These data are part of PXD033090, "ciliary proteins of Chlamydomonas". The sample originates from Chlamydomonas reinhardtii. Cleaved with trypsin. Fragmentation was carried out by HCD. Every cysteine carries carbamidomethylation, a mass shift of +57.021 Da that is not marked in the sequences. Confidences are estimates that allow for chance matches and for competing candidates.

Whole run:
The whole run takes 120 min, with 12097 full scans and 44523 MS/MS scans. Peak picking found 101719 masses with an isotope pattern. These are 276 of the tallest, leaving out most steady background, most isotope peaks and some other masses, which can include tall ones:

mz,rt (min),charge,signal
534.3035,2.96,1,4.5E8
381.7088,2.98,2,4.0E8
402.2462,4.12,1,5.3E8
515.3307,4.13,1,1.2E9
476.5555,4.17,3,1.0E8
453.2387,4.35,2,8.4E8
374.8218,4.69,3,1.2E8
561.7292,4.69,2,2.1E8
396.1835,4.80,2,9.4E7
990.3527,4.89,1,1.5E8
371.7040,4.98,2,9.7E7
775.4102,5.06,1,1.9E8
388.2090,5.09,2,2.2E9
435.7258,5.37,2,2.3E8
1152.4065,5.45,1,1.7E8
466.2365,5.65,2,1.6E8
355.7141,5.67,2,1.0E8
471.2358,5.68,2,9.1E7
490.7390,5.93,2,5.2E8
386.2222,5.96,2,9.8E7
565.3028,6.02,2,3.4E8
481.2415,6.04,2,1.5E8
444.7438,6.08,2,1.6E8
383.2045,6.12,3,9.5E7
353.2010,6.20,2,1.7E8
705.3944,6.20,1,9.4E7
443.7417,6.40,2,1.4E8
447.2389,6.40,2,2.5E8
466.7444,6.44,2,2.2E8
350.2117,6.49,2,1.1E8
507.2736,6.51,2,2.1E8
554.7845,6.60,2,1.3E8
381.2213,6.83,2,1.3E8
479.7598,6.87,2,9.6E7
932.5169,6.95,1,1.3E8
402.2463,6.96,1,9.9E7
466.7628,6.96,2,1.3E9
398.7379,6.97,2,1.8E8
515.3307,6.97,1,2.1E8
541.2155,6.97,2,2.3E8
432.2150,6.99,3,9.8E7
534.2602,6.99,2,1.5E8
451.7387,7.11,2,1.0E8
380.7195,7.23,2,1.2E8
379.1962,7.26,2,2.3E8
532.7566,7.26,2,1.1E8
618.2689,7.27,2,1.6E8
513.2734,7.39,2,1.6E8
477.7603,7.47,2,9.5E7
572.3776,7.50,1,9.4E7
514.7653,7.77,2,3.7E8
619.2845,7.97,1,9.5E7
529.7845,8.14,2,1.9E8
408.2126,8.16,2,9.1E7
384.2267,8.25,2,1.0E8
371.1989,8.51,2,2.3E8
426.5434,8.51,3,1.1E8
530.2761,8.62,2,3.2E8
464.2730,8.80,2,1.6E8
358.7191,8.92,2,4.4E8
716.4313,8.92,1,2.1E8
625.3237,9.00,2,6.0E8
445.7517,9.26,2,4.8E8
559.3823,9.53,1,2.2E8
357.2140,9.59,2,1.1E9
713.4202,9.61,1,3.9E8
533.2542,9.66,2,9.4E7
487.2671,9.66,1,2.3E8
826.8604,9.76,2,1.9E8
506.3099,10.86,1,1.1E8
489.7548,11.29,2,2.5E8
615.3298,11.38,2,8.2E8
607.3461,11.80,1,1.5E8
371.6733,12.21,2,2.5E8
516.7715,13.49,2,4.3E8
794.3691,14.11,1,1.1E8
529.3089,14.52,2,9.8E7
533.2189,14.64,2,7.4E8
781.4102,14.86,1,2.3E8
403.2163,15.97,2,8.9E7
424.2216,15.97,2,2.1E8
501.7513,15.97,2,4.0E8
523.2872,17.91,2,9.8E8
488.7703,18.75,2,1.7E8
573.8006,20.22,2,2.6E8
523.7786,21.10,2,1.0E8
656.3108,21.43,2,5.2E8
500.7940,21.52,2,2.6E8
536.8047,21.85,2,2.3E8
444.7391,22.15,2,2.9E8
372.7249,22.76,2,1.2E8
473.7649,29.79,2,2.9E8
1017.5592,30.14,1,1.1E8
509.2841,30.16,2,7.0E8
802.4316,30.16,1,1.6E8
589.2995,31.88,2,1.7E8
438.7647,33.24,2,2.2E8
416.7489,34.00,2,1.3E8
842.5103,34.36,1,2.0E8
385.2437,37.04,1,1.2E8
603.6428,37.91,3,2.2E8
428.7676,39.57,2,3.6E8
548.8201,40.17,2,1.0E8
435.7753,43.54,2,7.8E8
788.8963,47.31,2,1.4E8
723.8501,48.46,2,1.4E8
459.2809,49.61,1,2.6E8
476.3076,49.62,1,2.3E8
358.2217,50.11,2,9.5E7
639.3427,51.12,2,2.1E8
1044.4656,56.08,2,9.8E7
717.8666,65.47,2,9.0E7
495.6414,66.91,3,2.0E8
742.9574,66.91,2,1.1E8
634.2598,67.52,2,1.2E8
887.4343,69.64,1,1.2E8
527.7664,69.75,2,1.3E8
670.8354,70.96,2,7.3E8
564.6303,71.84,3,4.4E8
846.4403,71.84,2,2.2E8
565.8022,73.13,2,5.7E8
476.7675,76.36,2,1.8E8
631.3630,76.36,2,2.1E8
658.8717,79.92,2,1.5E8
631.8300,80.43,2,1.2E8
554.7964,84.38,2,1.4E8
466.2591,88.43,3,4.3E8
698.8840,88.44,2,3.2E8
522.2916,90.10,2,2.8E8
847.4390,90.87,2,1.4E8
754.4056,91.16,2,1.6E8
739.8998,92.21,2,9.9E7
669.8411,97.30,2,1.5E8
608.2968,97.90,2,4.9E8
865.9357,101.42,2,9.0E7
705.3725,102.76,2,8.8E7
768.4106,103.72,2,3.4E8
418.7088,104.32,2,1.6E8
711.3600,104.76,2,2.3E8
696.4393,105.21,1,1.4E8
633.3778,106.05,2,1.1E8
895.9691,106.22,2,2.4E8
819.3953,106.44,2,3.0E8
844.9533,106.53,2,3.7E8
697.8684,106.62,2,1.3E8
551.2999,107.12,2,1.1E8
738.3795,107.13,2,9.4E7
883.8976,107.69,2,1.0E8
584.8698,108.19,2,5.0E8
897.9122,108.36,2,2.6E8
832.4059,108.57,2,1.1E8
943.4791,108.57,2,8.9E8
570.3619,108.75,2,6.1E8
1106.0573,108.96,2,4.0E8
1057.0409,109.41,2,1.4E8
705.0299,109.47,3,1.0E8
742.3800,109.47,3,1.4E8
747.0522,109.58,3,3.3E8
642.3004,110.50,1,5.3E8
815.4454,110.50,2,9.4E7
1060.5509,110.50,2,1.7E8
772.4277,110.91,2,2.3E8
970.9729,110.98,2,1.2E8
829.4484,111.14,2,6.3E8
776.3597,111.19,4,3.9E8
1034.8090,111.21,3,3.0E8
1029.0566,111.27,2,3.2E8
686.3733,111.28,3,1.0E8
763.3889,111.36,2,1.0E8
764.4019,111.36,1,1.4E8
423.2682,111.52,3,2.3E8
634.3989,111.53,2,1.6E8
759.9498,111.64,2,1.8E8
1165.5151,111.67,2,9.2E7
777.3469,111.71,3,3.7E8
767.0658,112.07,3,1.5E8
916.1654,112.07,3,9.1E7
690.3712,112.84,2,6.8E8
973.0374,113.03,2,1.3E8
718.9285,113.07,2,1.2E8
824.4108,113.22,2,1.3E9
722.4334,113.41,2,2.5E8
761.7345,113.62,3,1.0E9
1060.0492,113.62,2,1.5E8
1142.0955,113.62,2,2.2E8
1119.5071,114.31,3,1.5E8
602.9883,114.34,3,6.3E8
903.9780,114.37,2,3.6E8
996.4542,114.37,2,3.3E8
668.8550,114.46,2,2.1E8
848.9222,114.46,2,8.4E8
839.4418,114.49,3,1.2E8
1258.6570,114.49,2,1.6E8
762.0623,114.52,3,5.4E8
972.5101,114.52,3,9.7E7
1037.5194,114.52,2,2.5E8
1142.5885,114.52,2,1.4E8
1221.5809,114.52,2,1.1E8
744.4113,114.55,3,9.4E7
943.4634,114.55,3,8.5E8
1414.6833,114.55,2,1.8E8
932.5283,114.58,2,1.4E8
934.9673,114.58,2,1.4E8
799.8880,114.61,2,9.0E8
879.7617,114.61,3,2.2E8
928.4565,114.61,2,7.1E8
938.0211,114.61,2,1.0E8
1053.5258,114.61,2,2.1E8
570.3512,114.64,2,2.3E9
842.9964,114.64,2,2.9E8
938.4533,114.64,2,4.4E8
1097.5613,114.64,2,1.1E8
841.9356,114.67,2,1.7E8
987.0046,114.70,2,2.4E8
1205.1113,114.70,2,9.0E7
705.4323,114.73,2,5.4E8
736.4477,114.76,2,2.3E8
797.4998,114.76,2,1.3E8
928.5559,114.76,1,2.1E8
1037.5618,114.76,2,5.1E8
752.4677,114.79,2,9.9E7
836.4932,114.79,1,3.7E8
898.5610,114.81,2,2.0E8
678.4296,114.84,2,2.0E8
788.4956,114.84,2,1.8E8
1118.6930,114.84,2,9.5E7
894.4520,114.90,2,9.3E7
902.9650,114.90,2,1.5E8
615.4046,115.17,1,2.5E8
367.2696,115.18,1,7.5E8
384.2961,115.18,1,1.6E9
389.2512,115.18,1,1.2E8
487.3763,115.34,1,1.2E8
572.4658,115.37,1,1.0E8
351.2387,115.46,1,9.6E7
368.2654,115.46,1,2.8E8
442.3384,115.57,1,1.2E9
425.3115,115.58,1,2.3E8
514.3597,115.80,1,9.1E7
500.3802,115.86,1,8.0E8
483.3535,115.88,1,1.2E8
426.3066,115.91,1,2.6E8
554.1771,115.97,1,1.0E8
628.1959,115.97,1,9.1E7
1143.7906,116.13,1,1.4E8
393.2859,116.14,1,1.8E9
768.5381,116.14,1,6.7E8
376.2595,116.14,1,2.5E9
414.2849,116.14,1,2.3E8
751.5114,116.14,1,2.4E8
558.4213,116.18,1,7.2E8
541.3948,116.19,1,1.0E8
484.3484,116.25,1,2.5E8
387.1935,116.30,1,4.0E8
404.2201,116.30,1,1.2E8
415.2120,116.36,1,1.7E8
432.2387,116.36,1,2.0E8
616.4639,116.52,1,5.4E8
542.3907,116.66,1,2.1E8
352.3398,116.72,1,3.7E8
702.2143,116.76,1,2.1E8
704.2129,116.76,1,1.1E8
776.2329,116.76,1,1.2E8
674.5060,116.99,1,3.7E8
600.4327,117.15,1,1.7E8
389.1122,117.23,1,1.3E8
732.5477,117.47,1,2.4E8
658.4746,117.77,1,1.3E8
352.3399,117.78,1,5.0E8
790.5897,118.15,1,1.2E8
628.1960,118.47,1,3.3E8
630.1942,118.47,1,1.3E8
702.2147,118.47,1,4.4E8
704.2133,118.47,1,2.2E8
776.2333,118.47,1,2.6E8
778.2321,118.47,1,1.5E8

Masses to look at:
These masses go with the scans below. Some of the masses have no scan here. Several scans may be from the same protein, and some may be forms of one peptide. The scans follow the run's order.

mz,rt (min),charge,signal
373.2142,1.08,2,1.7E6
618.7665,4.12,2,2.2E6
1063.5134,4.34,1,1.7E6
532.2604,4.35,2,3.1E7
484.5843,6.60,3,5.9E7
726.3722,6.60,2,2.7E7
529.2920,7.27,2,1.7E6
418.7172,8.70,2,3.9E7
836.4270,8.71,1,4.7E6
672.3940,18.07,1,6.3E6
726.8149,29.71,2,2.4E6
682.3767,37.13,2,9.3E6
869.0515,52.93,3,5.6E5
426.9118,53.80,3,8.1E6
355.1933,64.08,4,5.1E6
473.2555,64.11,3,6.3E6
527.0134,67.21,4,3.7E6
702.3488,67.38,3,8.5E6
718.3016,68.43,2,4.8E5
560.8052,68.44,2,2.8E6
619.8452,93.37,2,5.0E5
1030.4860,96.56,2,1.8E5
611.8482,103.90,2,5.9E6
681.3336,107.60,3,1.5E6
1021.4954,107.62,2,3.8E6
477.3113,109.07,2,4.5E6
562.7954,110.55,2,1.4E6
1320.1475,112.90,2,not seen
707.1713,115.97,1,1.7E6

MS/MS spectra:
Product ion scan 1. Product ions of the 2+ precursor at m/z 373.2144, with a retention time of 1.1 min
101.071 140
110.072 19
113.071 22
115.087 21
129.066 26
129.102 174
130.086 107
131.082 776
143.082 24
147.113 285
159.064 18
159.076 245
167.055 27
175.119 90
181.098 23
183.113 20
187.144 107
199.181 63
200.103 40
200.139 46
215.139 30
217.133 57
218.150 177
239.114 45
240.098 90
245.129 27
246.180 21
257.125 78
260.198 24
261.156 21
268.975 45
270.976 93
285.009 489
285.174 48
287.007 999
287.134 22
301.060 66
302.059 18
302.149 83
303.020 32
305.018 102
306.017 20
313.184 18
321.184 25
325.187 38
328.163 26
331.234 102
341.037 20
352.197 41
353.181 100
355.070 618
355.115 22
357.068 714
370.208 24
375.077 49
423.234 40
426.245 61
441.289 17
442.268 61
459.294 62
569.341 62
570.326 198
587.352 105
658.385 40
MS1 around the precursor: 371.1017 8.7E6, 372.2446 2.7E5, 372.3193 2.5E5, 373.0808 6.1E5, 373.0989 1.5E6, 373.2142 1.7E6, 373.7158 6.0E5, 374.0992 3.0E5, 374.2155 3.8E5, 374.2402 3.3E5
Candidate peptides:
#1 SAQQLAK: 99%
From: PAS domain-containing protein (CHLRE_08g362100v5, A0A2K3DGM5)
Fragment ions:
101.071 imm Q
129.102 y_1-H2O
130.086 y_1-NH3
131.082 a_2
147.113 y_1
159.076 b_2
200.139 y_2-H2O
218.150 y_2
287.134 b_3
313.184 internal QLA
321.184 y_6-NH3++
328.163 internal AQQ
331.234 y_3
370.208 internal QQL
442.268 y_4-NH3
459.294 y_4
570.326 y_5-NH3
587.352 y_5
658.385 y_6

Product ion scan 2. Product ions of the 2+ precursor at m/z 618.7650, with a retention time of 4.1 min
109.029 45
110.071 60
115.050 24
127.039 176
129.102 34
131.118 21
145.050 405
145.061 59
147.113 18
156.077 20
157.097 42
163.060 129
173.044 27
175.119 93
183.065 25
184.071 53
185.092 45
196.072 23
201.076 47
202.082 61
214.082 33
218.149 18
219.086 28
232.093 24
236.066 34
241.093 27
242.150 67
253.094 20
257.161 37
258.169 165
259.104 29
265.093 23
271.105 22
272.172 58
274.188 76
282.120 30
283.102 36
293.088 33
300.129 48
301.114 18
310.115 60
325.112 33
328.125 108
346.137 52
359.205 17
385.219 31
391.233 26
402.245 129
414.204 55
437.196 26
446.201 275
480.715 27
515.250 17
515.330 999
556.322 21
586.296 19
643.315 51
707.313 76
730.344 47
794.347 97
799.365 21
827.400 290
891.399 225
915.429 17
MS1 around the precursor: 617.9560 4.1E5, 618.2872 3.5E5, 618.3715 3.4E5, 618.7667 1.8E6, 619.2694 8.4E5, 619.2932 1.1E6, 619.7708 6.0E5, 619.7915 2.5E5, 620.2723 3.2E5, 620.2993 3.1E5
Candidate peptides:
#1 GGSGSPSGGM[Oxidation]SSPR: 90%
From: PAS domain-containing protein (CHLRE_08g362100v5, A0A2K3DGM5)
Fragment ions:
115.050 b_2
175.119 y_1
184.071 b_3-H2O
202.082 b_3
214.082 internal SGS-H2O
232.093 internal SGS
241.093 b_4-H2O
259.104 b_4
272.172 y_2
328.125 b_5-H2O
346.137 b_5
359.205 y_3
414.204 y_9-CH4SO++
437.196 y_9-H2O++
446.201 y_9++
480.715 y_10-H2O++
586.296 y_6-CH4SO
643.315 y_7-CH4SO
707.313 y_7
730.344 y_8-CH4SO
794.347 y_8
827.400 y_9-CH4SO
891.399 y_9

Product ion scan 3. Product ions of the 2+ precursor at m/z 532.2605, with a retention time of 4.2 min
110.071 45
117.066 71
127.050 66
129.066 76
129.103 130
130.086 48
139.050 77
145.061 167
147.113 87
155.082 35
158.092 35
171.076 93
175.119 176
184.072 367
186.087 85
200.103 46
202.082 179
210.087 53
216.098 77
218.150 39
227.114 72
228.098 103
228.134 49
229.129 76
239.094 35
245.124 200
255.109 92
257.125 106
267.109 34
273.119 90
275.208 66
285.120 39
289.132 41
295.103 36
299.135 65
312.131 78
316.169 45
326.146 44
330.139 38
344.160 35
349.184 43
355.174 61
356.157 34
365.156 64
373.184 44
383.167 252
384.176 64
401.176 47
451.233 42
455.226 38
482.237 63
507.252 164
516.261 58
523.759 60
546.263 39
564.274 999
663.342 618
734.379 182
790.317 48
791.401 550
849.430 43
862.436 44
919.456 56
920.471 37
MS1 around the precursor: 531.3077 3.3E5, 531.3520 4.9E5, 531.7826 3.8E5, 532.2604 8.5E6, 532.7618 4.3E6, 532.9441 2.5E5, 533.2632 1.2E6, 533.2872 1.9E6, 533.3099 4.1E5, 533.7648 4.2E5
Candidate peptides:
#1 GSGAGAVGGTSSR: 99%
From: PAS domain-containing protein (CHLRE_08g362100v5, A0A2K3DGM5)
Fragment ions:
117.066 a_2
127.050 b_2-H2O
129.066 internal GA
145.061 b_2
158.092 y_1-NH3
175.119 y_1
184.072 b_3-H2O
186.087 internal GAG
200.103 internal AGA
202.082 b_3
216.098 internal SGA
228.134 internal GAV
245.124 y_2-NH3
255.109 b_4-H2O
257.125 internal GAGA
273.119 b_4
312.131 b_5-H2O
330.139 b_5
349.184 y_3
373.184 a_6
383.167 b_6-H2O
401.176 b_6
451.233 y_11-H2O++
482.237 b_7-H2O
507.252 y_5
546.263 y_6-H2O
564.274 y_6
663.342 y_7
734.379 y_8
791.401 y_9
862.436 y_10
919.456 y_11

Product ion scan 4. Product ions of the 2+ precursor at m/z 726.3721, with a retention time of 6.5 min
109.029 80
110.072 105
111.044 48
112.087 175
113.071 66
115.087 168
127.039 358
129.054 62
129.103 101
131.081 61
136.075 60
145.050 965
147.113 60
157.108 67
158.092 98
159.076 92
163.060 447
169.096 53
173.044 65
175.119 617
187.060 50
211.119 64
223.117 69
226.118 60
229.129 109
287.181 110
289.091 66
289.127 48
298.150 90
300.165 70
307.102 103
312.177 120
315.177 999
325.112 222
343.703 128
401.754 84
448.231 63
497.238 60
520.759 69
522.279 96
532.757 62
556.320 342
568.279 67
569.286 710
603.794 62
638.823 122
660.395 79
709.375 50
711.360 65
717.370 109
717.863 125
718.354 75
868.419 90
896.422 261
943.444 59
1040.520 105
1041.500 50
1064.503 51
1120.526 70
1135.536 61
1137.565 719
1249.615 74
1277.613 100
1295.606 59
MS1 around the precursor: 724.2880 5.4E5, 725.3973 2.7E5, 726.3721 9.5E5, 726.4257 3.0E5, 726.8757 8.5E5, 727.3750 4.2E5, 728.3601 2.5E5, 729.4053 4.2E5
Candidate peptides:
#1 SARPPGSNEPAAAAR: 99%
From: PAS domain-containing protein (CHLRE_08g362100v5, A0A2K3DGM5)
Fragment ions:
112.087 imm R-NH3
131.081 a_2
157.108 y_1-H2O
158.092 y_1-NH3
159.076 b_2
169.096 internal PA
175.119 y_1
229.129 y_2-NH3
287.181 a_3
298.150 b_3-NH3
300.165 y_3-NH3
315.177 b_3
497.238 b_10++
520.759 y_11++
532.757 b_11++
556.320 y_6
568.279 b_12++
569.286 y_12++
603.794 b_13++
638.823 y_13-NH3++
717.370 p-H2O++
717.863 p-NH3++
868.419 y_9-H2O
896.422 b_9
1040.520 y_11
1064.503 b_11
1120.526 y_12-NH3
1135.536 b_12
1137.565 y_12
1277.613 b_14

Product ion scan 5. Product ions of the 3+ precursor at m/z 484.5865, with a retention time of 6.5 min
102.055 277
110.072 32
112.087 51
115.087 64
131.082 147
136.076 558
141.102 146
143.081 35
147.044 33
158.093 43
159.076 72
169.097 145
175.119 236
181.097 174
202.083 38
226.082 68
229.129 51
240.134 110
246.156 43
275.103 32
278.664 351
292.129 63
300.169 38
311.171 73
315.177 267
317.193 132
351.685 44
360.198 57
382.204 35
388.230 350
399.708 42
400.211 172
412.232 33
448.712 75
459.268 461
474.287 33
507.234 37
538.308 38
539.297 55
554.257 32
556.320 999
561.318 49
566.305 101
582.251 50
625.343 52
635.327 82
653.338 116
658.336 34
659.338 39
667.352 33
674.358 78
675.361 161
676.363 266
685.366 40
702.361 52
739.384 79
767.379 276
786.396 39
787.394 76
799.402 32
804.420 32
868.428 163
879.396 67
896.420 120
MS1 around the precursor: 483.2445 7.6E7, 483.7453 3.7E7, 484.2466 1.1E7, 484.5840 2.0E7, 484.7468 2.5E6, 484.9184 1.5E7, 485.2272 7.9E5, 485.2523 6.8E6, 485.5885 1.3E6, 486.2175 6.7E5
Same neutral mass as scan 4, in a different charge state and at about the same time. Shared peaks include scan 4's b_2, b_3, b_9, y_1 and y_6.
Candidate peptides:
#1 SARPPGSNEPAAAAR: 99%
From: PAS domain-containing protein (CHLRE_08g362100v5, A0A2K3DGM5)
Fragment ions:
102.055 imm E
112.087 imm R-NH3
115.087 internal AA-CO
131.082 a_2
141.102 internal PA-CO
143.081 internal AA
158.093 b_3++
159.076 b_2
169.097 internal PA
175.119 y_1
202.083 internal SN
229.129 y_2-NH3
240.134 internal PAA
246.156 y_2
278.664 y_6++
300.169 y_3-NH3
311.171 internal PAAA
315.177 b_3
317.193 y_3
388.230 y_4
400.211 y_8++
412.232 b_4
448.712 b_9++
459.268 y_5
538.308 a_6
539.297 y_6-NH3
556.320 y_6
566.305 b_6
582.251 internal PPGSNE
625.343 a_7
635.327 b_7-H2O
653.338 b_7
667.352 y_7-H2O
685.366 y_7
739.384 a_8
767.379 b_8
799.402 y_8
868.428 y_9-H2O
879.396 b_9-NH3
896.420 b_9

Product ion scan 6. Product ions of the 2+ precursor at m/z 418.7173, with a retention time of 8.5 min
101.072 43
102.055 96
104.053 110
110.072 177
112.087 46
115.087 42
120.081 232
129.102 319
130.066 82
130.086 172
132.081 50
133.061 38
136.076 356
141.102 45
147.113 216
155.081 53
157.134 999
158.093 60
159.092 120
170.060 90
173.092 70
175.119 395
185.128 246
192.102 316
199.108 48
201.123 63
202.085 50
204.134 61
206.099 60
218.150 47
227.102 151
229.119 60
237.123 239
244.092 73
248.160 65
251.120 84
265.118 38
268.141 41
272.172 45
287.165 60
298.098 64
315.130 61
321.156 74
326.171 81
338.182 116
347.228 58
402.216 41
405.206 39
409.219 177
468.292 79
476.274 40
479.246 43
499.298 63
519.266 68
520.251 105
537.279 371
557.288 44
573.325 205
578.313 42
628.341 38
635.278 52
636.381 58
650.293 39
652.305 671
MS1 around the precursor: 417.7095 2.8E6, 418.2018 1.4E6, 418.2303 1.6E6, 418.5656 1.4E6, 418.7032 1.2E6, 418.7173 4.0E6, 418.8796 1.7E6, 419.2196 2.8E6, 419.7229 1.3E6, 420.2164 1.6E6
Candidate peptides:
#1 ALDQAYR: 99%
From: PAS domain-containing protein (CHLRE_08g362100v5, A0A2K3DGM5)
Fragment ions:
101.072 imm Q
112.087 imm R-NH3
136.076 imm Y
157.134 a_2
158.093 y_1-NH3
175.119 y_1
185.128 b_2
201.123 internal LD-CO
229.119 internal LD
244.092 internal DQ
315.130 internal DQA
321.156 y_2-NH3
338.182 y_2
409.219 y_3
519.266 y_4-H2O
520.251 y_4-NH3
537.279 y_4
635.278 y_5-NH3
652.305 y_5

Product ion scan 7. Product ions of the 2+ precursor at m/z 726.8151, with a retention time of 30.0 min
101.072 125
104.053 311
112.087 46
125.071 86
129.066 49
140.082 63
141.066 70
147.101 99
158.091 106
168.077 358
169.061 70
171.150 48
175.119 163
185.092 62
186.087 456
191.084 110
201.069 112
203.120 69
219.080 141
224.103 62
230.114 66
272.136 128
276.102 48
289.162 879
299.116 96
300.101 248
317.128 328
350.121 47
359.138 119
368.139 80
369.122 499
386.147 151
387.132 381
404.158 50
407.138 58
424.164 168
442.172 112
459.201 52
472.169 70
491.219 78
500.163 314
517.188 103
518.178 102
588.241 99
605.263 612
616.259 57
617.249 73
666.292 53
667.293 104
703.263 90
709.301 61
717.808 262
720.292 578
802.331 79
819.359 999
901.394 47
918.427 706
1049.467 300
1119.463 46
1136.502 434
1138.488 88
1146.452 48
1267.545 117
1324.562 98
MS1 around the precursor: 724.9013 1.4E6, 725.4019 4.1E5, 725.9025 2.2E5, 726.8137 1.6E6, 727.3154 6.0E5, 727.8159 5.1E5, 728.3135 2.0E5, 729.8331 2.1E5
Candidate peptides:
#1 QGMSMVVDNSDNR: 99%
From: PAS domain-containing protein (CHLRE_08g362100v5, A0A2K3DGM5)
Fragment ions:
101.072 a_1
104.053 imm M
112.087 imm R-NH3
158.091 a_2
168.077 b_2-H2O
169.061 b_2-NH3
175.119 y_1
186.087 b_2
191.084 internal MS-CO
201.069 internal MS-H2O
219.080 internal MS
272.136 y_2-NH3
276.102 internal GMS
289.162 y_2
299.116 b_3-H2O
300.101 b_3-NH3
317.128 b_3
350.121 internal MSM
386.147 b_4-H2O
387.132 b_4-NH3
404.158 b_4
407.138 internal GMSM
491.219 y_4
517.188 b_5-H2O
518.178 b_5-NH3
588.241 y_5-NH3
605.263 y_5
616.259 b_6-H2O
703.263 y_6-NH3
717.808 p-H2O++
720.292 y_6
802.331 y_7-NH3
819.359 y_7
901.394 y_8-NH3
918.427 y_8
1049.467 y_9
1119.463 y_10-NH3
1136.502 y_10
1146.452 b_11-H2O
1267.545 y_11
1324.562 y_12

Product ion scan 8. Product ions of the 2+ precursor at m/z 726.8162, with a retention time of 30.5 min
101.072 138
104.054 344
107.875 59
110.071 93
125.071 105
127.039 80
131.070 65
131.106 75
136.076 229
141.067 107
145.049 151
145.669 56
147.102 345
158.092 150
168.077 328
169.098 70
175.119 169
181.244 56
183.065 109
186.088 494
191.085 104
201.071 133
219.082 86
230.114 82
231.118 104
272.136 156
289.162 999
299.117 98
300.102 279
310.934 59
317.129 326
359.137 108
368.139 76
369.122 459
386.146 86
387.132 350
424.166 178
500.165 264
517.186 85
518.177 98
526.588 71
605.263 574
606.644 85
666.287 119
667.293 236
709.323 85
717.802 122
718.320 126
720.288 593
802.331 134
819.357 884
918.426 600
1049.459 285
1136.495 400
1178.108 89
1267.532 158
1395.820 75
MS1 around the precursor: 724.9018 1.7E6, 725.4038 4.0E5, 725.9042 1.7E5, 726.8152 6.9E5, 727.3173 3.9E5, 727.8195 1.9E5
Same precursor as scan 7. The peaks in common include scan 7's y_1, y_2, y_5, y_6, y_7, y_8, y_10 and y_11.
Candidate peptides:
#1 QGMSMVVDNSDNR: 99%
From: PAS domain-containing protein (CHLRE_08g362100v5, A0A2K3DGM5)
Fragment ions:
101.072 a_1
104.054 imm M
158.092 a_2
168.077 b_2-H2O
175.119 y_1
186.088 b_2
191.085 internal MS-CO
201.071 internal MS-H2O
219.082 internal MS
231.118 internal MV
272.136 y_2-NH3
289.162 y_2
299.117 b_3-H2O
300.102 b_3-NH3
317.129 b_3
386.146 b_4-H2O
387.132 b_4-NH3
517.186 b_5-H2O
518.177 b_5-NH3
605.263 y_5
717.802 p-H2O++
720.288 y_6
802.331 y_7-NH3
819.357 y_7
918.426 y_8
1136.495 y_10
1267.532 y_11

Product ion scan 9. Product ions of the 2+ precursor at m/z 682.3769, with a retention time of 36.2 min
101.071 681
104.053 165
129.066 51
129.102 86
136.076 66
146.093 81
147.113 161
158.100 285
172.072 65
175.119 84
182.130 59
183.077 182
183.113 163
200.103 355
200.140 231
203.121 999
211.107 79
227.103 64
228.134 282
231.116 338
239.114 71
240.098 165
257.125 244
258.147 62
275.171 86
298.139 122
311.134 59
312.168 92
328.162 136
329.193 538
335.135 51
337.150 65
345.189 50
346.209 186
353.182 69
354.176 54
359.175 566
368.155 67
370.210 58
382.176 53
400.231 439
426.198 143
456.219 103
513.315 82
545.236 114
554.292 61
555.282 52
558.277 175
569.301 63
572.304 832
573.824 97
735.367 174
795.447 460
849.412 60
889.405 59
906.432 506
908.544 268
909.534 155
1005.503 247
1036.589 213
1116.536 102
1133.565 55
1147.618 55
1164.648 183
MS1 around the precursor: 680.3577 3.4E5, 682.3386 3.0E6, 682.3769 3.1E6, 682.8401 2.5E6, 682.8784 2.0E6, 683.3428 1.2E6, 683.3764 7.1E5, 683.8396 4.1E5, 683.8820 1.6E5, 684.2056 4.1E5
Candidate peptides:
#1 AQQQLNPALAPGR: 99%
From: PAS domain-containing protein (CHLRE_08g362100v5, A0A2K3DGM5)
Fragment ions:
101.071 imm Q
175.119 y_1
183.077 b_2-NH3
200.103 b_2
311.134 b_3-NH3
312.168 y_3-NH3
328.162 b_3
329.193 y_3
370.210 internal QQL
400.231 y_4
456.219 b_4
513.315 y_5
569.301 b_5
795.447 y_8
1036.589 y_10
1147.618 y_11-NH3
1164.648 y_11
Probable co-eluting peptide: MVQVGNYPEAQK, charge 2, m/z 682.34; its peaks: y_1 147.113, b_2 231.116, y_2 275.171, y_3 346.209, b_3 359.175, y_5 572.304, y_6 735.367, y_7 849.412, y_8 906.432, y_9 1005.503, y_10 1133.565

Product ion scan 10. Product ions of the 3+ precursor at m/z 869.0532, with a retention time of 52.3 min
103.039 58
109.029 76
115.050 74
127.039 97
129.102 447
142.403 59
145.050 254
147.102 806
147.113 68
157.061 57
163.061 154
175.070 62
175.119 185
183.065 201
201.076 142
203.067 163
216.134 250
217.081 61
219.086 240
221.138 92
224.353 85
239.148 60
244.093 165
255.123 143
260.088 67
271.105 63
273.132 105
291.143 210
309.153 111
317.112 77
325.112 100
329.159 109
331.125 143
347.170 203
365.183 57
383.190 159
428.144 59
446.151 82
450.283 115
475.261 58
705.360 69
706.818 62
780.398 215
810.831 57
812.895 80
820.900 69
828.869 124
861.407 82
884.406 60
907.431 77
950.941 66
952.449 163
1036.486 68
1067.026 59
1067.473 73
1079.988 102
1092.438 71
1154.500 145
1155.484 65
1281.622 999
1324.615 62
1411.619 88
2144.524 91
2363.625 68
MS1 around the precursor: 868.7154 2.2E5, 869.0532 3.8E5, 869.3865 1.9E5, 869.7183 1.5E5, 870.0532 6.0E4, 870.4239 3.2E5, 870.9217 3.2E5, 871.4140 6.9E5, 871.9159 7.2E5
Candidate peptides:
#1 SDGGESATSGVSGTSGLSDGDGTGDFKR isolated at M+1: 99%
From: PAS domain-containing protein (CHLRE_08g362100v5, A0A2K3DGM5)
Fragment ions:
175.070 a_2
175.119 y_1
203.067 b_2
244.093 internal GGE
260.088 b_3
317.112 b_4
331.125 internal GGES
428.144 b_5-H2O
446.151 b_5
450.283 y_3
705.360 y_6-H2O
780.398 y_7
828.869 y_17++
952.449 y_9
1036.486 y_22++
1067.473 y_10
1079.988 y_23++
1092.438 b_13
1154.500 y_11
1324.615 y_13
1411.619 y_14

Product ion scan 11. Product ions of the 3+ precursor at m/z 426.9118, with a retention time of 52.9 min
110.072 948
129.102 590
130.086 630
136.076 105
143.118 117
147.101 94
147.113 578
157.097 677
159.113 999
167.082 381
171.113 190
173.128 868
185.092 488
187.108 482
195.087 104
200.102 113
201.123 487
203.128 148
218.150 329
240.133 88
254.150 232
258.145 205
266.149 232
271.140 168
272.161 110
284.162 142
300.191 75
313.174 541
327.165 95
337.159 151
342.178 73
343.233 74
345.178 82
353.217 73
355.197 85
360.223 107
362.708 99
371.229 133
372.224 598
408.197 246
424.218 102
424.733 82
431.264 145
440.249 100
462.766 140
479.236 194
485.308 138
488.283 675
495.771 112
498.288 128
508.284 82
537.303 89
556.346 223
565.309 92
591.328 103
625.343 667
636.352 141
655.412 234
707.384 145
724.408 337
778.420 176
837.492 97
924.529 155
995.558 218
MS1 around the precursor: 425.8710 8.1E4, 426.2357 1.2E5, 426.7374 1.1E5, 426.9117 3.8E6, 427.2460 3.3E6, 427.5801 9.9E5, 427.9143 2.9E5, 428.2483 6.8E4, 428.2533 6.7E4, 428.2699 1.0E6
Candidate peptides:
#1 PSVASLVHGAAAAK: 99%
From: PAS domain-containing protein (CHLRE_08g362100v5, A0A2K3DGM5)
Fragment ions:
110.072 imm H
129.102 y_1-H2O
130.086 y_1-NH3
143.118 internal VA-CO
147.113 y_1
157.097 a_2
159.113 internal SV-CO
167.082 b_2-H2O
171.113 internal VA
185.092 b_2
187.108 internal SV
195.087 internal HG
200.102 internal GAA
201.123 y_2-NH3
218.150 y_2
240.133 internal SVA-H2O
258.145 internal SVA
266.149 b_3-H2O
271.140 internal GAAA
272.161 y_3-NH3
284.162 b_3
300.191 internal SLV
313.174 y_7++
337.159 internal HGAA
345.178 internal SVAS
355.197 b_4
360.223 y_4
362.708 y_8++
371.229 internal VASL
424.218 b_5-H2O
424.733 b_9++
431.264 y_5
462.766 y_10++
488.283 y_6
495.771 b_11++
498.288 y_11++
537.303 b_6-H2O
591.328 y_13++
625.343 y_7
707.384 y_8-NH3
724.408 y_8
837.492 y_9
924.529 y_10
995.558 y_11

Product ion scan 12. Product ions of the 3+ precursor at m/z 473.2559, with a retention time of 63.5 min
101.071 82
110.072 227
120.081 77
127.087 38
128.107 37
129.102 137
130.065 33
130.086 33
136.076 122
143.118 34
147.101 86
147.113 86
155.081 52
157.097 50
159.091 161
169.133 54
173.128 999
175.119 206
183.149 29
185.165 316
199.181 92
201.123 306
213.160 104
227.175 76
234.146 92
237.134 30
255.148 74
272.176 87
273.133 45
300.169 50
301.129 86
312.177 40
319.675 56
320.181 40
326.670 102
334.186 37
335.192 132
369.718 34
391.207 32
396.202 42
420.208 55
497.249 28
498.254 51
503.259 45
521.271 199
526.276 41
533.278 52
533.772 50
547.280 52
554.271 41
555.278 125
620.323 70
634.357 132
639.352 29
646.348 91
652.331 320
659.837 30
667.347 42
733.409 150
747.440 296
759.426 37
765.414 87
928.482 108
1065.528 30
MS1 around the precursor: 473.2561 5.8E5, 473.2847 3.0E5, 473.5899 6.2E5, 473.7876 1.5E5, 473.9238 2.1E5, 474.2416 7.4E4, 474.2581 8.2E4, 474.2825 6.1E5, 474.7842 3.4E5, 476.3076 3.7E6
Candidate peptides:
#1 VGPVHYLPGWHR: 99%
From: PAS domain-containing protein (CHLRE_08g362100v5, A0A2K3DGM5)
Fragment ions:
110.072 imm H
129.102 a_2
136.076 imm Y
157.097 b_2
159.091 imm W
175.119 y_1
312.177 y_2
326.670 y_5++
334.186 internal PVH
391.207 internal GPVH
497.249 internal PVHY
498.254 y_3
533.278 y_8++
555.278 y_4
652.331 y_5
659.837 y_11++
765.414 y_6
928.482 y_7
1065.528 y_8

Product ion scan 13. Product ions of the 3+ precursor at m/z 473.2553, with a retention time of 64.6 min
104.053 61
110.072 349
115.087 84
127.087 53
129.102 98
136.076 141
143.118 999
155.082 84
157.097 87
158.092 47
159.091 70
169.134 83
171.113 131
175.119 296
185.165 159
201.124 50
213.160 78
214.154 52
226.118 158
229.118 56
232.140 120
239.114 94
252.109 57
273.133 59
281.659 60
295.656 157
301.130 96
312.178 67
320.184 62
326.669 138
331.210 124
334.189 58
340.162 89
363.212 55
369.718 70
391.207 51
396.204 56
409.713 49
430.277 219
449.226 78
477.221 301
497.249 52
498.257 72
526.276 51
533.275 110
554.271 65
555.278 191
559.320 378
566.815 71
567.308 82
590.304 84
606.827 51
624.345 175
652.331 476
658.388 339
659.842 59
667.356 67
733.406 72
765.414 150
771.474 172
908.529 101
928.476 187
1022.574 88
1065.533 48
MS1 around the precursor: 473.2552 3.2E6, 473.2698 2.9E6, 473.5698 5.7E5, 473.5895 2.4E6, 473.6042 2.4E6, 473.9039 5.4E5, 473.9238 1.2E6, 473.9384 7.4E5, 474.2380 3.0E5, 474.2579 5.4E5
The same precursor as scan 12. Recurring here: that scan's y_4, y_5, y_5++, y_6, y_7, y_8, y_8++ and y_11++.
Candidate peptides:
#1 VGPVHYLPGWHR: 99%
From: PAS domain-containing protein (CHLRE_08g362100v5, A0A2K3DGM5)
Fragment ions:
110.072 imm H
129.102 a_2
136.076 imm Y
157.097 b_2
158.092 y_1-NH3
159.091 imm W
175.119 y_1
312.178 y_2
326.669 y_5++
334.189 internal PVH
391.207 internal GPVH
497.249 internal PVHY
498.257 y_3
533.275 y_8++
555.278 y_4
652.331 y_5
659.842 y_11++
765.414 y_6
928.476 y_7
1065.533 y_8
Probable co-eluting peptide: GIPQNHLVEVVGR, charge 3, m/z 473.27; its peaks: b_2 171.113, y_2 232.140, y_3 331.210, y_4 430.277, y_5 559.320, y_6 658.388, y_7 771.474, y_8 908.529, y_9 1022.574

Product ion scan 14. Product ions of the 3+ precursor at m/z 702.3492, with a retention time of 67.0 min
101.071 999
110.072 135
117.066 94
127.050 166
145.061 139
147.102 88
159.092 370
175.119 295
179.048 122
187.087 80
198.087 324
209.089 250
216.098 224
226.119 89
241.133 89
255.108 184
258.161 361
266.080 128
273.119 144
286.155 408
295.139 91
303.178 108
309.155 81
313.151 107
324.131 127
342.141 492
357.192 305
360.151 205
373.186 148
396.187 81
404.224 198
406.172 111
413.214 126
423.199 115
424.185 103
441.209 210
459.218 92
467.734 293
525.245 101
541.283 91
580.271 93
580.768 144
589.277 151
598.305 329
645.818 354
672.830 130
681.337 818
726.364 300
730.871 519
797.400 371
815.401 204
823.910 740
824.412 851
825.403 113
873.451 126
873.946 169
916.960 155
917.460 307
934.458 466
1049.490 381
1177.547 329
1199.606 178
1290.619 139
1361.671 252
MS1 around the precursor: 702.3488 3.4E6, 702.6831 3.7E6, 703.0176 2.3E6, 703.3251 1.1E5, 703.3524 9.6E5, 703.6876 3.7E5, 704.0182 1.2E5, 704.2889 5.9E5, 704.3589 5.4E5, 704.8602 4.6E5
Candidate peptides:
#1 GSQSVWVALQDHAQGHTQR: 99%
From: PAS domain-containing protein (CHLRE_08g362100v5, A0A2K3DGM5)
Fragment ions:
101.071 imm Q
110.072 imm H
117.066 a_2
127.050 b_2-H2O
145.061 b_2
159.092 imm W
175.119 y_1
198.087 internal SQ-H2O
216.098 internal SQ
255.108 b_3-H2O
258.161 internal VW-CO
273.119 b_3
286.155 internal VW
303.178 y_2
324.131 internal DHA
342.141 b_4-H2O
357.192 internal WVA
360.151 b_4
373.186 internal SVW
404.224 y_3
441.209 b_5-H2O
459.218 b_5
467.734 y_8++
525.245 y_9++
541.283 y_4
580.271 y_10-H2O++
580.768 y_10-NH3++
589.277 y_10++
598.305 y_5
645.818 y_11++
681.337 y_12++
726.364 y_6
730.871 y_13++
797.400 y_7
815.401 b_8
823.910 y_14++
824.412 y_14++ isotope
873.451 y_15++
873.946 y_15++ isotope
916.960 y_16++
917.460 y_16++ isotope
934.458 y_8
1049.490 y_9
1177.547 y_10
1290.619 y_11
1361.671 y_12

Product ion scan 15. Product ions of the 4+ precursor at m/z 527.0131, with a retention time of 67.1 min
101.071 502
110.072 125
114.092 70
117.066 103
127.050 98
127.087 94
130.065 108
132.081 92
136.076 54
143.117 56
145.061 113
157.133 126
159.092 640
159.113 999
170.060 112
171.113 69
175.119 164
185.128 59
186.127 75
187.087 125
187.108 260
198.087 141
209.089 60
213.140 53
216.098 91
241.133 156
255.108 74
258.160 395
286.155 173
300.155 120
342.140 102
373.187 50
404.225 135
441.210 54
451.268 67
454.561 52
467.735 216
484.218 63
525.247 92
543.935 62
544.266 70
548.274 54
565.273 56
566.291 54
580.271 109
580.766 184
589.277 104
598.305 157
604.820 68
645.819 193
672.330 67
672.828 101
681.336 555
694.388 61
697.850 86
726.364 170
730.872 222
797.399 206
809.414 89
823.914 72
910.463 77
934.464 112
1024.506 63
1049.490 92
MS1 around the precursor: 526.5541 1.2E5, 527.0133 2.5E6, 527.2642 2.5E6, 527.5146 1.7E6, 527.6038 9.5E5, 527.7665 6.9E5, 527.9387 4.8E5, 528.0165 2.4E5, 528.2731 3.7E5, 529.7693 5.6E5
The same neutral mass as scan 14, at another charge and at about the same time. The peaks in common include that scan's y_8++, y_9, y_9++, y_10++, y_11++, y_12++, y_13++ and y_14++.
Candidate peptides:
#1 GSQSVWVALQDHAQGHTQR: 99%
From: PAS domain-containing protein (CHLRE_08g362100v5, A0A2K3DGM5)
Fragment ions:
101.071 imm Q
110.072 imm H
117.066 a_2
127.050 b_2-H2O
143.117 internal VA-CO
145.061 b_2
157.133 internal AL-CO
159.092 imm W
159.113 internal SV-CO
171.113 internal VA
175.119 y_1
185.128 internal AL
187.108 internal SV
198.087 internal SQ-H2O
216.098 internal SQ
255.108 b_3-H2O
258.160 internal VW-CO
286.155 internal VW
342.140 b_4-H2O
373.187 internal SVW
404.225 y_3
441.210 b_5-H2O
454.561 y_12+++
467.735 y_8++
525.247 y_9++
580.271 y_10-H2O++
580.766 y_10-NH3++
589.277 y_10++
598.305 y_5
645.819 y_11++
672.330 y_12-H2O++
672.828 y_12-NH3++
681.336 y_12++
726.364 y_6
730.872 y_13++
797.399 y_7
823.914 y_14++
934.464 y_8
1024.506 y_18++
1049.490 y_9

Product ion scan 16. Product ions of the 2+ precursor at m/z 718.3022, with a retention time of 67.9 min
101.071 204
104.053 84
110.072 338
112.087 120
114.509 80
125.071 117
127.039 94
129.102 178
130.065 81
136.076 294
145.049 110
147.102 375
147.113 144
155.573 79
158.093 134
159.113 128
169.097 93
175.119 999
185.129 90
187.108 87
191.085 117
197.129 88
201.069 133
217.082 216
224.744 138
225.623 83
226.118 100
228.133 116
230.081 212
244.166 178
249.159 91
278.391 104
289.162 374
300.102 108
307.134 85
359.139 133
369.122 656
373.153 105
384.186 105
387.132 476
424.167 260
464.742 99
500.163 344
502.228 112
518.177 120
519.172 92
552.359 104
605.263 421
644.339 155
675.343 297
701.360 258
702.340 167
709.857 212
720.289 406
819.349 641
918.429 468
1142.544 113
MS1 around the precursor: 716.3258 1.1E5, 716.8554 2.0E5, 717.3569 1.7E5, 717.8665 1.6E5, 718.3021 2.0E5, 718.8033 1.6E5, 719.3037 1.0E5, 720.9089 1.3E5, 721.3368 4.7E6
Relative to scan 7, this peptide measures about 17.03 Da lighter. Shared peaks include that scan's y_1, y_2, y_5, y_6 and y_8. Moved by the same mass: scan 7's b_3 to 300.102, b_4 to 387.132.
Candidate peptides:
#1 [Gln->pyro-Glu]-QGMSMVVDNSDNR: 99%
From: PAS domain-containing protein (CHLRE_08g362100v5, A0A2K3DGM5)
Fragment ions:
101.071 imm Q
104.053 imm M
112.087 imm R-NH3
158.093 y_1-NH3
175.119 y_1
289.162 y_2
300.102 b_3
359.139 a_4
369.122 b_4-H2O
387.132 b_4
500.163 b_5-H2O
518.177 b_5
605.263 y_5
720.289 y_6
918.429 y_8

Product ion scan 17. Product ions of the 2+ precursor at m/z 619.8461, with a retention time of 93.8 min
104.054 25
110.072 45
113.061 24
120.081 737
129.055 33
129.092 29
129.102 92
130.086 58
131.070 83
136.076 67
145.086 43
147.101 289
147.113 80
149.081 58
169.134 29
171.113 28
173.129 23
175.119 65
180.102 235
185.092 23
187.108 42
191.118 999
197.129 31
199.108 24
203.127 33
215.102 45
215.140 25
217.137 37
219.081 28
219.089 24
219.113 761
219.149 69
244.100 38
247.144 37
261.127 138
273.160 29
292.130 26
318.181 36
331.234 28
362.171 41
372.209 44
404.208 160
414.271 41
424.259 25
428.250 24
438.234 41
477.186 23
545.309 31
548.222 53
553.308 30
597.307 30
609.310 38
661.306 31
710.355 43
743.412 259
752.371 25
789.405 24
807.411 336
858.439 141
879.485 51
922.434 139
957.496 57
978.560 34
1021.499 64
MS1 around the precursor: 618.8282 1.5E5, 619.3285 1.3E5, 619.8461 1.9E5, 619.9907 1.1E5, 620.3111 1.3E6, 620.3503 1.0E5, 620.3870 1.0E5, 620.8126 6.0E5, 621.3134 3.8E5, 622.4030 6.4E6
Candidate peptides:
#1 LM[Oxidation]VAGLTVYQK: 90%
From: PAS domain-containing protein (CHLRE_08g362100v5, A0A2K3DGM5)
Fragment ions:
104.054 imm M
129.102 y_1-H2O
130.086 y_1-NH3
136.076 imm Y
147.113 y_1
197.129 b_2-CH4SO
261.127 b_2
438.234 y_3
879.485 y_8
978.560 y_9
Probable co-eluting peptide: AFVDPTMM[Oxidation]ALK, charge 2, m/z 620.31; its peaks: b_2 219.113, b_3 318.181, y_3 331.234, y_5 609.310, y_6 710.355, y_7 807.411, y_8 922.434, y_9 1021.499

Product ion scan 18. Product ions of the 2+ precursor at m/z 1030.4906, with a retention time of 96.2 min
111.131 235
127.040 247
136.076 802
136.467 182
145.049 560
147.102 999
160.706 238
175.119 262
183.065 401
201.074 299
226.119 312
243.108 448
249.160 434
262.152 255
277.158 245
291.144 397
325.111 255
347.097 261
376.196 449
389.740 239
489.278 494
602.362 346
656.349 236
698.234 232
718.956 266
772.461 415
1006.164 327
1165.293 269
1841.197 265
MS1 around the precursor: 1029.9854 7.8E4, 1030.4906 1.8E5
Candidate peptides:
#1 YLNQYNDM[Oxidation]NN[Deamidated]GILLNSR isolated at M+1: 45%
#2 YLNQYNDM[Oxidation]NNGILLNSR isolated at M+2: 30%
#3 YLN[Deamidated]QYNDM[Oxidation]NNGILLNSR isolated at M+1: 10%
From: PAS domain-containing protein (CHLRE_08g362100v5, A0A2K3DGM5), if the peptide is right
Fragment ions under the best match:
136.076 imm Y
175.119 y_1
249.160 a_2
262.152 y_2
277.158 b_2
376.196 y_3
489.278 y_4
602.362 y_5
772.461 y_7

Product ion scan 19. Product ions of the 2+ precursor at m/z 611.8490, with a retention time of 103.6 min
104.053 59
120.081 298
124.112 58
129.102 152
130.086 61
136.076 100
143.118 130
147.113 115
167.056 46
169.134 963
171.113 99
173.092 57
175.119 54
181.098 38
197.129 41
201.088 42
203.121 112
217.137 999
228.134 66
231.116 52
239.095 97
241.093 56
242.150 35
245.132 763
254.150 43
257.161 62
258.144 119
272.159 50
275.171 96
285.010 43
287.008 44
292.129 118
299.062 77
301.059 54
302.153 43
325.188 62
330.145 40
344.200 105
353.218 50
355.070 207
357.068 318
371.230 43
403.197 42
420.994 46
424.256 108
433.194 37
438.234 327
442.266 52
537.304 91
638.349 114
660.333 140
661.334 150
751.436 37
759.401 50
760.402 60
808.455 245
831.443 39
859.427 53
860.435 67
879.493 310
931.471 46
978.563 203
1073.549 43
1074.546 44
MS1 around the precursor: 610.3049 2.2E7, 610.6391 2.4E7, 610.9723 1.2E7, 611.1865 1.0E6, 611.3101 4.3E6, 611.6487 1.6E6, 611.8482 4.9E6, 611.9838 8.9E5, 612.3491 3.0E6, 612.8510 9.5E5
Against scan 17, the neutral mass is about 15.99 Da lighter. The peaks in common include scan 17's y_1, y_3, y_8 and y_9. Shifted by that mass: that scan's b_2 to 245.132.
Candidate peptides:
#1 LMVAGLTVYQK: 99%
From: PAS domain-containing protein (CHLRE_08g362100v5, A0A2K3DGM5)
Fragment ions:
104.053 imm M
129.102 y_1-H2O
130.086 y_1-NH3
136.076 imm Y
143.118 internal VA-CO
147.113 y_1
171.113 internal VA
203.121 internal MV-CO
217.137 a_2
228.134 internal VAG
231.116 internal MV
242.150 internal AGL
245.132 b_2
254.150 internal GLT-H2O
257.161 y_2-H2O
258.144 y_2-NH3
272.159 internal GLT
275.171 y_2
292.129 internal YQ
302.153 internal MVA
344.200 b_3
371.230 internal GLTV
438.234 y_3
537.304 y_4
638.349 y_5
751.436 y_6
808.455 y_7
879.493 y_8
978.563 y_9

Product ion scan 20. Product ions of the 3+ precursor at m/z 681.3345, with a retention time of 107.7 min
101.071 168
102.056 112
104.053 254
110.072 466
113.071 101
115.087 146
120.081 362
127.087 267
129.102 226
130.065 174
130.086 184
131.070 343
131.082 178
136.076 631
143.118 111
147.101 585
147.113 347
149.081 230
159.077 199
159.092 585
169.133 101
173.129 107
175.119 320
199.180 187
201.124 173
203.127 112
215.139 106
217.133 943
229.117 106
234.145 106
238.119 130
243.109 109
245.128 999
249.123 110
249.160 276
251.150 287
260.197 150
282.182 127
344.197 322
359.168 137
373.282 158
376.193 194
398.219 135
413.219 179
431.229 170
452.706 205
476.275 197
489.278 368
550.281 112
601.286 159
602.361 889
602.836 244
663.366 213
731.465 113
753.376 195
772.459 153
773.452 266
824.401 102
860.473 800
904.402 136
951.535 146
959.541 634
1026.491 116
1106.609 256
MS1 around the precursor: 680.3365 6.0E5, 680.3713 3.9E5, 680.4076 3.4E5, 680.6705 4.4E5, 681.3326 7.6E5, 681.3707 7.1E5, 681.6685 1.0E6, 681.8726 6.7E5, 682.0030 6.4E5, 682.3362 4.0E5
Candidate peptides:
#1 YLNQYNDMNNGILLNSR: 90%
From: PAS domain-containing protein (CHLRE_08g362100v5, A0A2K3DGM5)
Fragment ions:
101.071 imm Q
104.053 imm M
136.076 imm Y
175.119 y_1
245.128 y_2-NH3
249.160 a_2
359.168 y_3-NH3
376.193 y_3
489.278 y_4
602.361 y_5
772.459 y_7

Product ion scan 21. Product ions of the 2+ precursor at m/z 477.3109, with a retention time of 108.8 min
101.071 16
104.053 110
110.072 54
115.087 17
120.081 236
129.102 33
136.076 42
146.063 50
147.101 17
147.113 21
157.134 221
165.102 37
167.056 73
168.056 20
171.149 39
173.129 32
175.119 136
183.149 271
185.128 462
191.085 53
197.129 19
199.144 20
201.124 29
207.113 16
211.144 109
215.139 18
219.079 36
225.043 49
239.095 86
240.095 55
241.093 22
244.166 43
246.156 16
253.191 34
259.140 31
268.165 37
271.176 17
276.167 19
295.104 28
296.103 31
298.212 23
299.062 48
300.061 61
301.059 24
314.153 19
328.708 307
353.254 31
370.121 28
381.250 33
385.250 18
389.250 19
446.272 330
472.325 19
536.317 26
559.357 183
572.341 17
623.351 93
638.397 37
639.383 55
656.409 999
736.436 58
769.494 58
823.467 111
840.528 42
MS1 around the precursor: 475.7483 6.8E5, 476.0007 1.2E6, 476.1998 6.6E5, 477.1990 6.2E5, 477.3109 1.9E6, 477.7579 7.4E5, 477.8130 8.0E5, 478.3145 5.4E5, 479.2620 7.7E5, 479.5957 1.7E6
Candidate peptides:
#1 LAIPIGLTR: 99%
From: PAS domain-containing protein (CHLRE_08g362100v5, A0A2K3DGM5)
Fragment ions:
157.134 a_2
175.119 y_1
183.149 internal IP-CO
185.128 b_2
197.129 internal LT-H2O
211.144 internal IP
215.139 internal LT
259.140 y_2-NH3
268.165 internal PIG
271.176 y_5-H2O++
276.167 y_2
298.212 b_3
328.708 y_6++
381.250 internal IPIG
385.250 y_7++
389.250 y_3
446.272 y_4
559.357 y_5
638.397 y_6-H2O
639.383 y_6-NH3
656.409 y_6
769.494 y_7
840.528 y_8

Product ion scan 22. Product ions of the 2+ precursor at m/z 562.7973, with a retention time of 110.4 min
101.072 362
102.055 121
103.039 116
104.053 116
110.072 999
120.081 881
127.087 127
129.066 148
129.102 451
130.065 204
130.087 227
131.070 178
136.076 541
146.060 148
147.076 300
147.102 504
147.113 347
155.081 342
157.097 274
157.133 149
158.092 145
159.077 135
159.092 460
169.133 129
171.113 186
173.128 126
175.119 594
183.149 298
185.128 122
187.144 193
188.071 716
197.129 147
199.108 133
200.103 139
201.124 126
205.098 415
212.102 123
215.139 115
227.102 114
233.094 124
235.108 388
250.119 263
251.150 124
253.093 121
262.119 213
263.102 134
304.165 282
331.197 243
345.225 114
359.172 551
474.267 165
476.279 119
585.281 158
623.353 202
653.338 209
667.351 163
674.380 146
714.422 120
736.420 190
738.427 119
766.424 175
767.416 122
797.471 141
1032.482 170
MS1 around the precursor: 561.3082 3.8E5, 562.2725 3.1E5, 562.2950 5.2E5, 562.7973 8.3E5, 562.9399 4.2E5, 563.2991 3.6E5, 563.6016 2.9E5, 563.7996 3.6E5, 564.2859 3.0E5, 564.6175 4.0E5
Relative to scan 13, this peptide measures about 293.16 Da lighter. Recurring here: scan 13's b_2. Moved by the same mass: scan 13's y_3 to 205.098 (y_1 here), y_4 to 262.119 (y_2 here), y_5 to 359.172 (y_3 here).
Candidate peptides:
#1 VGPVHYLPGW: 70%
From: PAS domain-containing protein (CHLRE_08g362100v5, A0A2K3DGM5), if the peptide is right
Fragment ions:
110.072 imm H
129.102 a_2
136.076 imm Y
157.097 b_2
159.092 imm W
205.098 y_1
262.119 y_2
359.172 y_3
653.338 b_6
738.427 a_7
766.424 b_7

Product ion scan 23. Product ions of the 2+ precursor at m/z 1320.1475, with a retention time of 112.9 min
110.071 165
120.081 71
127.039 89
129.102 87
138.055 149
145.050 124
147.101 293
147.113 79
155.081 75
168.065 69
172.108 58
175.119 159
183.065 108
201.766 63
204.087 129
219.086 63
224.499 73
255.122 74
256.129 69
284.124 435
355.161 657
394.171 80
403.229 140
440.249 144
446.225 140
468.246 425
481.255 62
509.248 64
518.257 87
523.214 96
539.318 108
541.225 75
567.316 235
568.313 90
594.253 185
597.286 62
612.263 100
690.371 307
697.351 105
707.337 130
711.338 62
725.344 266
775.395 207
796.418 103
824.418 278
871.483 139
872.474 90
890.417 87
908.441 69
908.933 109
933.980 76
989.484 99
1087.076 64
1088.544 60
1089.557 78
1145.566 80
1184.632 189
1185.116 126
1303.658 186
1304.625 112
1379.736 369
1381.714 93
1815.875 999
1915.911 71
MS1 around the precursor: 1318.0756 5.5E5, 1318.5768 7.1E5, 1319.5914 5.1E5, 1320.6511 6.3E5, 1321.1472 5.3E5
Candidate peptides:
#1 EGAPGEALVPGSGVDSAGVVDSAVDVER: 99%
From: PAS domain-containing protein (CHLRE_08g362100v5, A0A2K3DGM5)
Fragment ions:
155.081 internal PG
175.119 y_1
284.124 internal PGE
355.161 b_4
394.171 b_5-H2O
403.229 y_3
468.246 internal PGEAL
518.257 y_4
523.214 b_6-H2O
541.225 b_6
567.316 internal PGEALV
594.253 b_7-H2O
612.263 b_7
697.351 a_8
707.337 b_8-H2O
725.344 b_8
775.395 y_7
796.418 a_9
824.418 b_9
890.417 y_8
908.441 y_19++
989.484 y_9
1088.544 y_10
1089.557 y_10 isotope
1145.566 y_11
1303.658 y_13
1815.875 y_19

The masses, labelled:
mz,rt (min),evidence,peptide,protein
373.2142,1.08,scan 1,SAQQLAK,PAS domain-containing protein (A0A2K3DGM5)
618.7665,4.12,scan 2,GGSGSPSGGM[Oxidation]SSPR,PAS domain-containing protein (A0A2K3DGM5)
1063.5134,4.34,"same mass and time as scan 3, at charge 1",GSGAGAVGGTSSR,PAS domain-containing protein (A0A2K3DGM5)
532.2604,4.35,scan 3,GSGAGAVGGTSSR,PAS domain-containing protein (A0A2K3DGM5)
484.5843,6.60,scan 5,SARPPGSNEPAAAAR,PAS domain-containing protein (A0A2K3DGM5)
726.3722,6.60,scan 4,SARPPGSNEPAAAAR,PAS domain-containing protein (A0A2K3DGM5)
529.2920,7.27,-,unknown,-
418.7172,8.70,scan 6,ALDQAYR,PAS domain-containing protein (A0A2K3DGM5)
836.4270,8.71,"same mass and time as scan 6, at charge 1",ALDQAYR,PAS domain-containing protein (A0A2K3DGM5)
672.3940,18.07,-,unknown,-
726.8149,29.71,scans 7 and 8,QGMSMVVDNSDNR,PAS domain-containing protein (A0A2K3DGM5)
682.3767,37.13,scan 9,AQQQLNPALAPGR,PAS domain-containing protein (A0A2K3DGM5)
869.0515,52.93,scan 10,SDGGESATSGVSGTSGLSDGDGTGDFKR isolated at M+1,PAS domain-containing protein (A0A2K3DGM5)
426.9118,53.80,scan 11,PSVASLVHGAAAAK,PAS domain-containing protein (A0A2K3DGM5)
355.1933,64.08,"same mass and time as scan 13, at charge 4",VGPVHYLPGWHR,PAS domain-containing protein (A0A2K3DGM5)
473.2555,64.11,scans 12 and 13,VGPVHYLPGWHR,PAS domain-containing protein (A0A2K3DGM5)
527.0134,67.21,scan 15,GSQSVWVALQDHAQGHTQR,PAS domain-containing protein (A0A2K3DGM5)
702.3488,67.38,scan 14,GSQSVWVALQDHAQGHTQR,PAS domain-containing protein (A0A2K3DGM5)
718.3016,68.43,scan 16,[Gln->pyro-Glu]-QGMSMVVDNSDNR,PAS domain-containing protein (A0A2K3DGM5)
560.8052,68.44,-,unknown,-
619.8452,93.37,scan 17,LM[Oxidation]VAGLTVYQK,PAS domain-containing protein (A0A2K3DGM5)
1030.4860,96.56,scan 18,YLNQYNDM[Oxidation]NN[Deamidated]GILLNSR isolated at M+1 (only a guess),"PAS domain-containing protein (A0A2K3DGM5), if the peptide is right"
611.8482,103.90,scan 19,LMVAGLTVYQK,PAS domain-containing protein (A0A2K3DGM5)
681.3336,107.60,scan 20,YLNQYNDMNNGILLNSR,PAS domain-containing protein (A0A2K3DGM5)
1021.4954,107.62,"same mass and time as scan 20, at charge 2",YLNQYNDMNNGILLNSR,PAS domain-containing protein (A0A2K3DGM5)
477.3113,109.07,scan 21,LAIPIGLTR,PAS domain-containing protein (A0A2K3DGM5)
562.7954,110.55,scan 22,VGPVHYLPGW (uncertain),"PAS domain-containing protein (A0A2K3DGM5), if the peptide is right"
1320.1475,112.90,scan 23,EGAPGEALVPGSGVDSAGVVDSAVDVER,PAS domain-containing protein (A0A2K3DGM5)
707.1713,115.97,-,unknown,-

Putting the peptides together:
- Scans 1, 2, 3, 4, 5, 6, 7, 8, 9, 10, 11, 12, 13, 14, 15, 16, 17, 19, 20, 21 and 23: 15 peptides of PAS domain-containing protein (CHLRE_08g362100v5, A0A2K3DGM5). These scans cover residues 1370-1396, 1497-1508, 1702-1714, 1724-1751, 1792-1805, 1889-1903, 1927-1967, 2045-2051, 2074-2090, 2130-2140, 2163-2188 and 2231-2239 of its 2848 residues. Scans 18 and 22 may belong here too.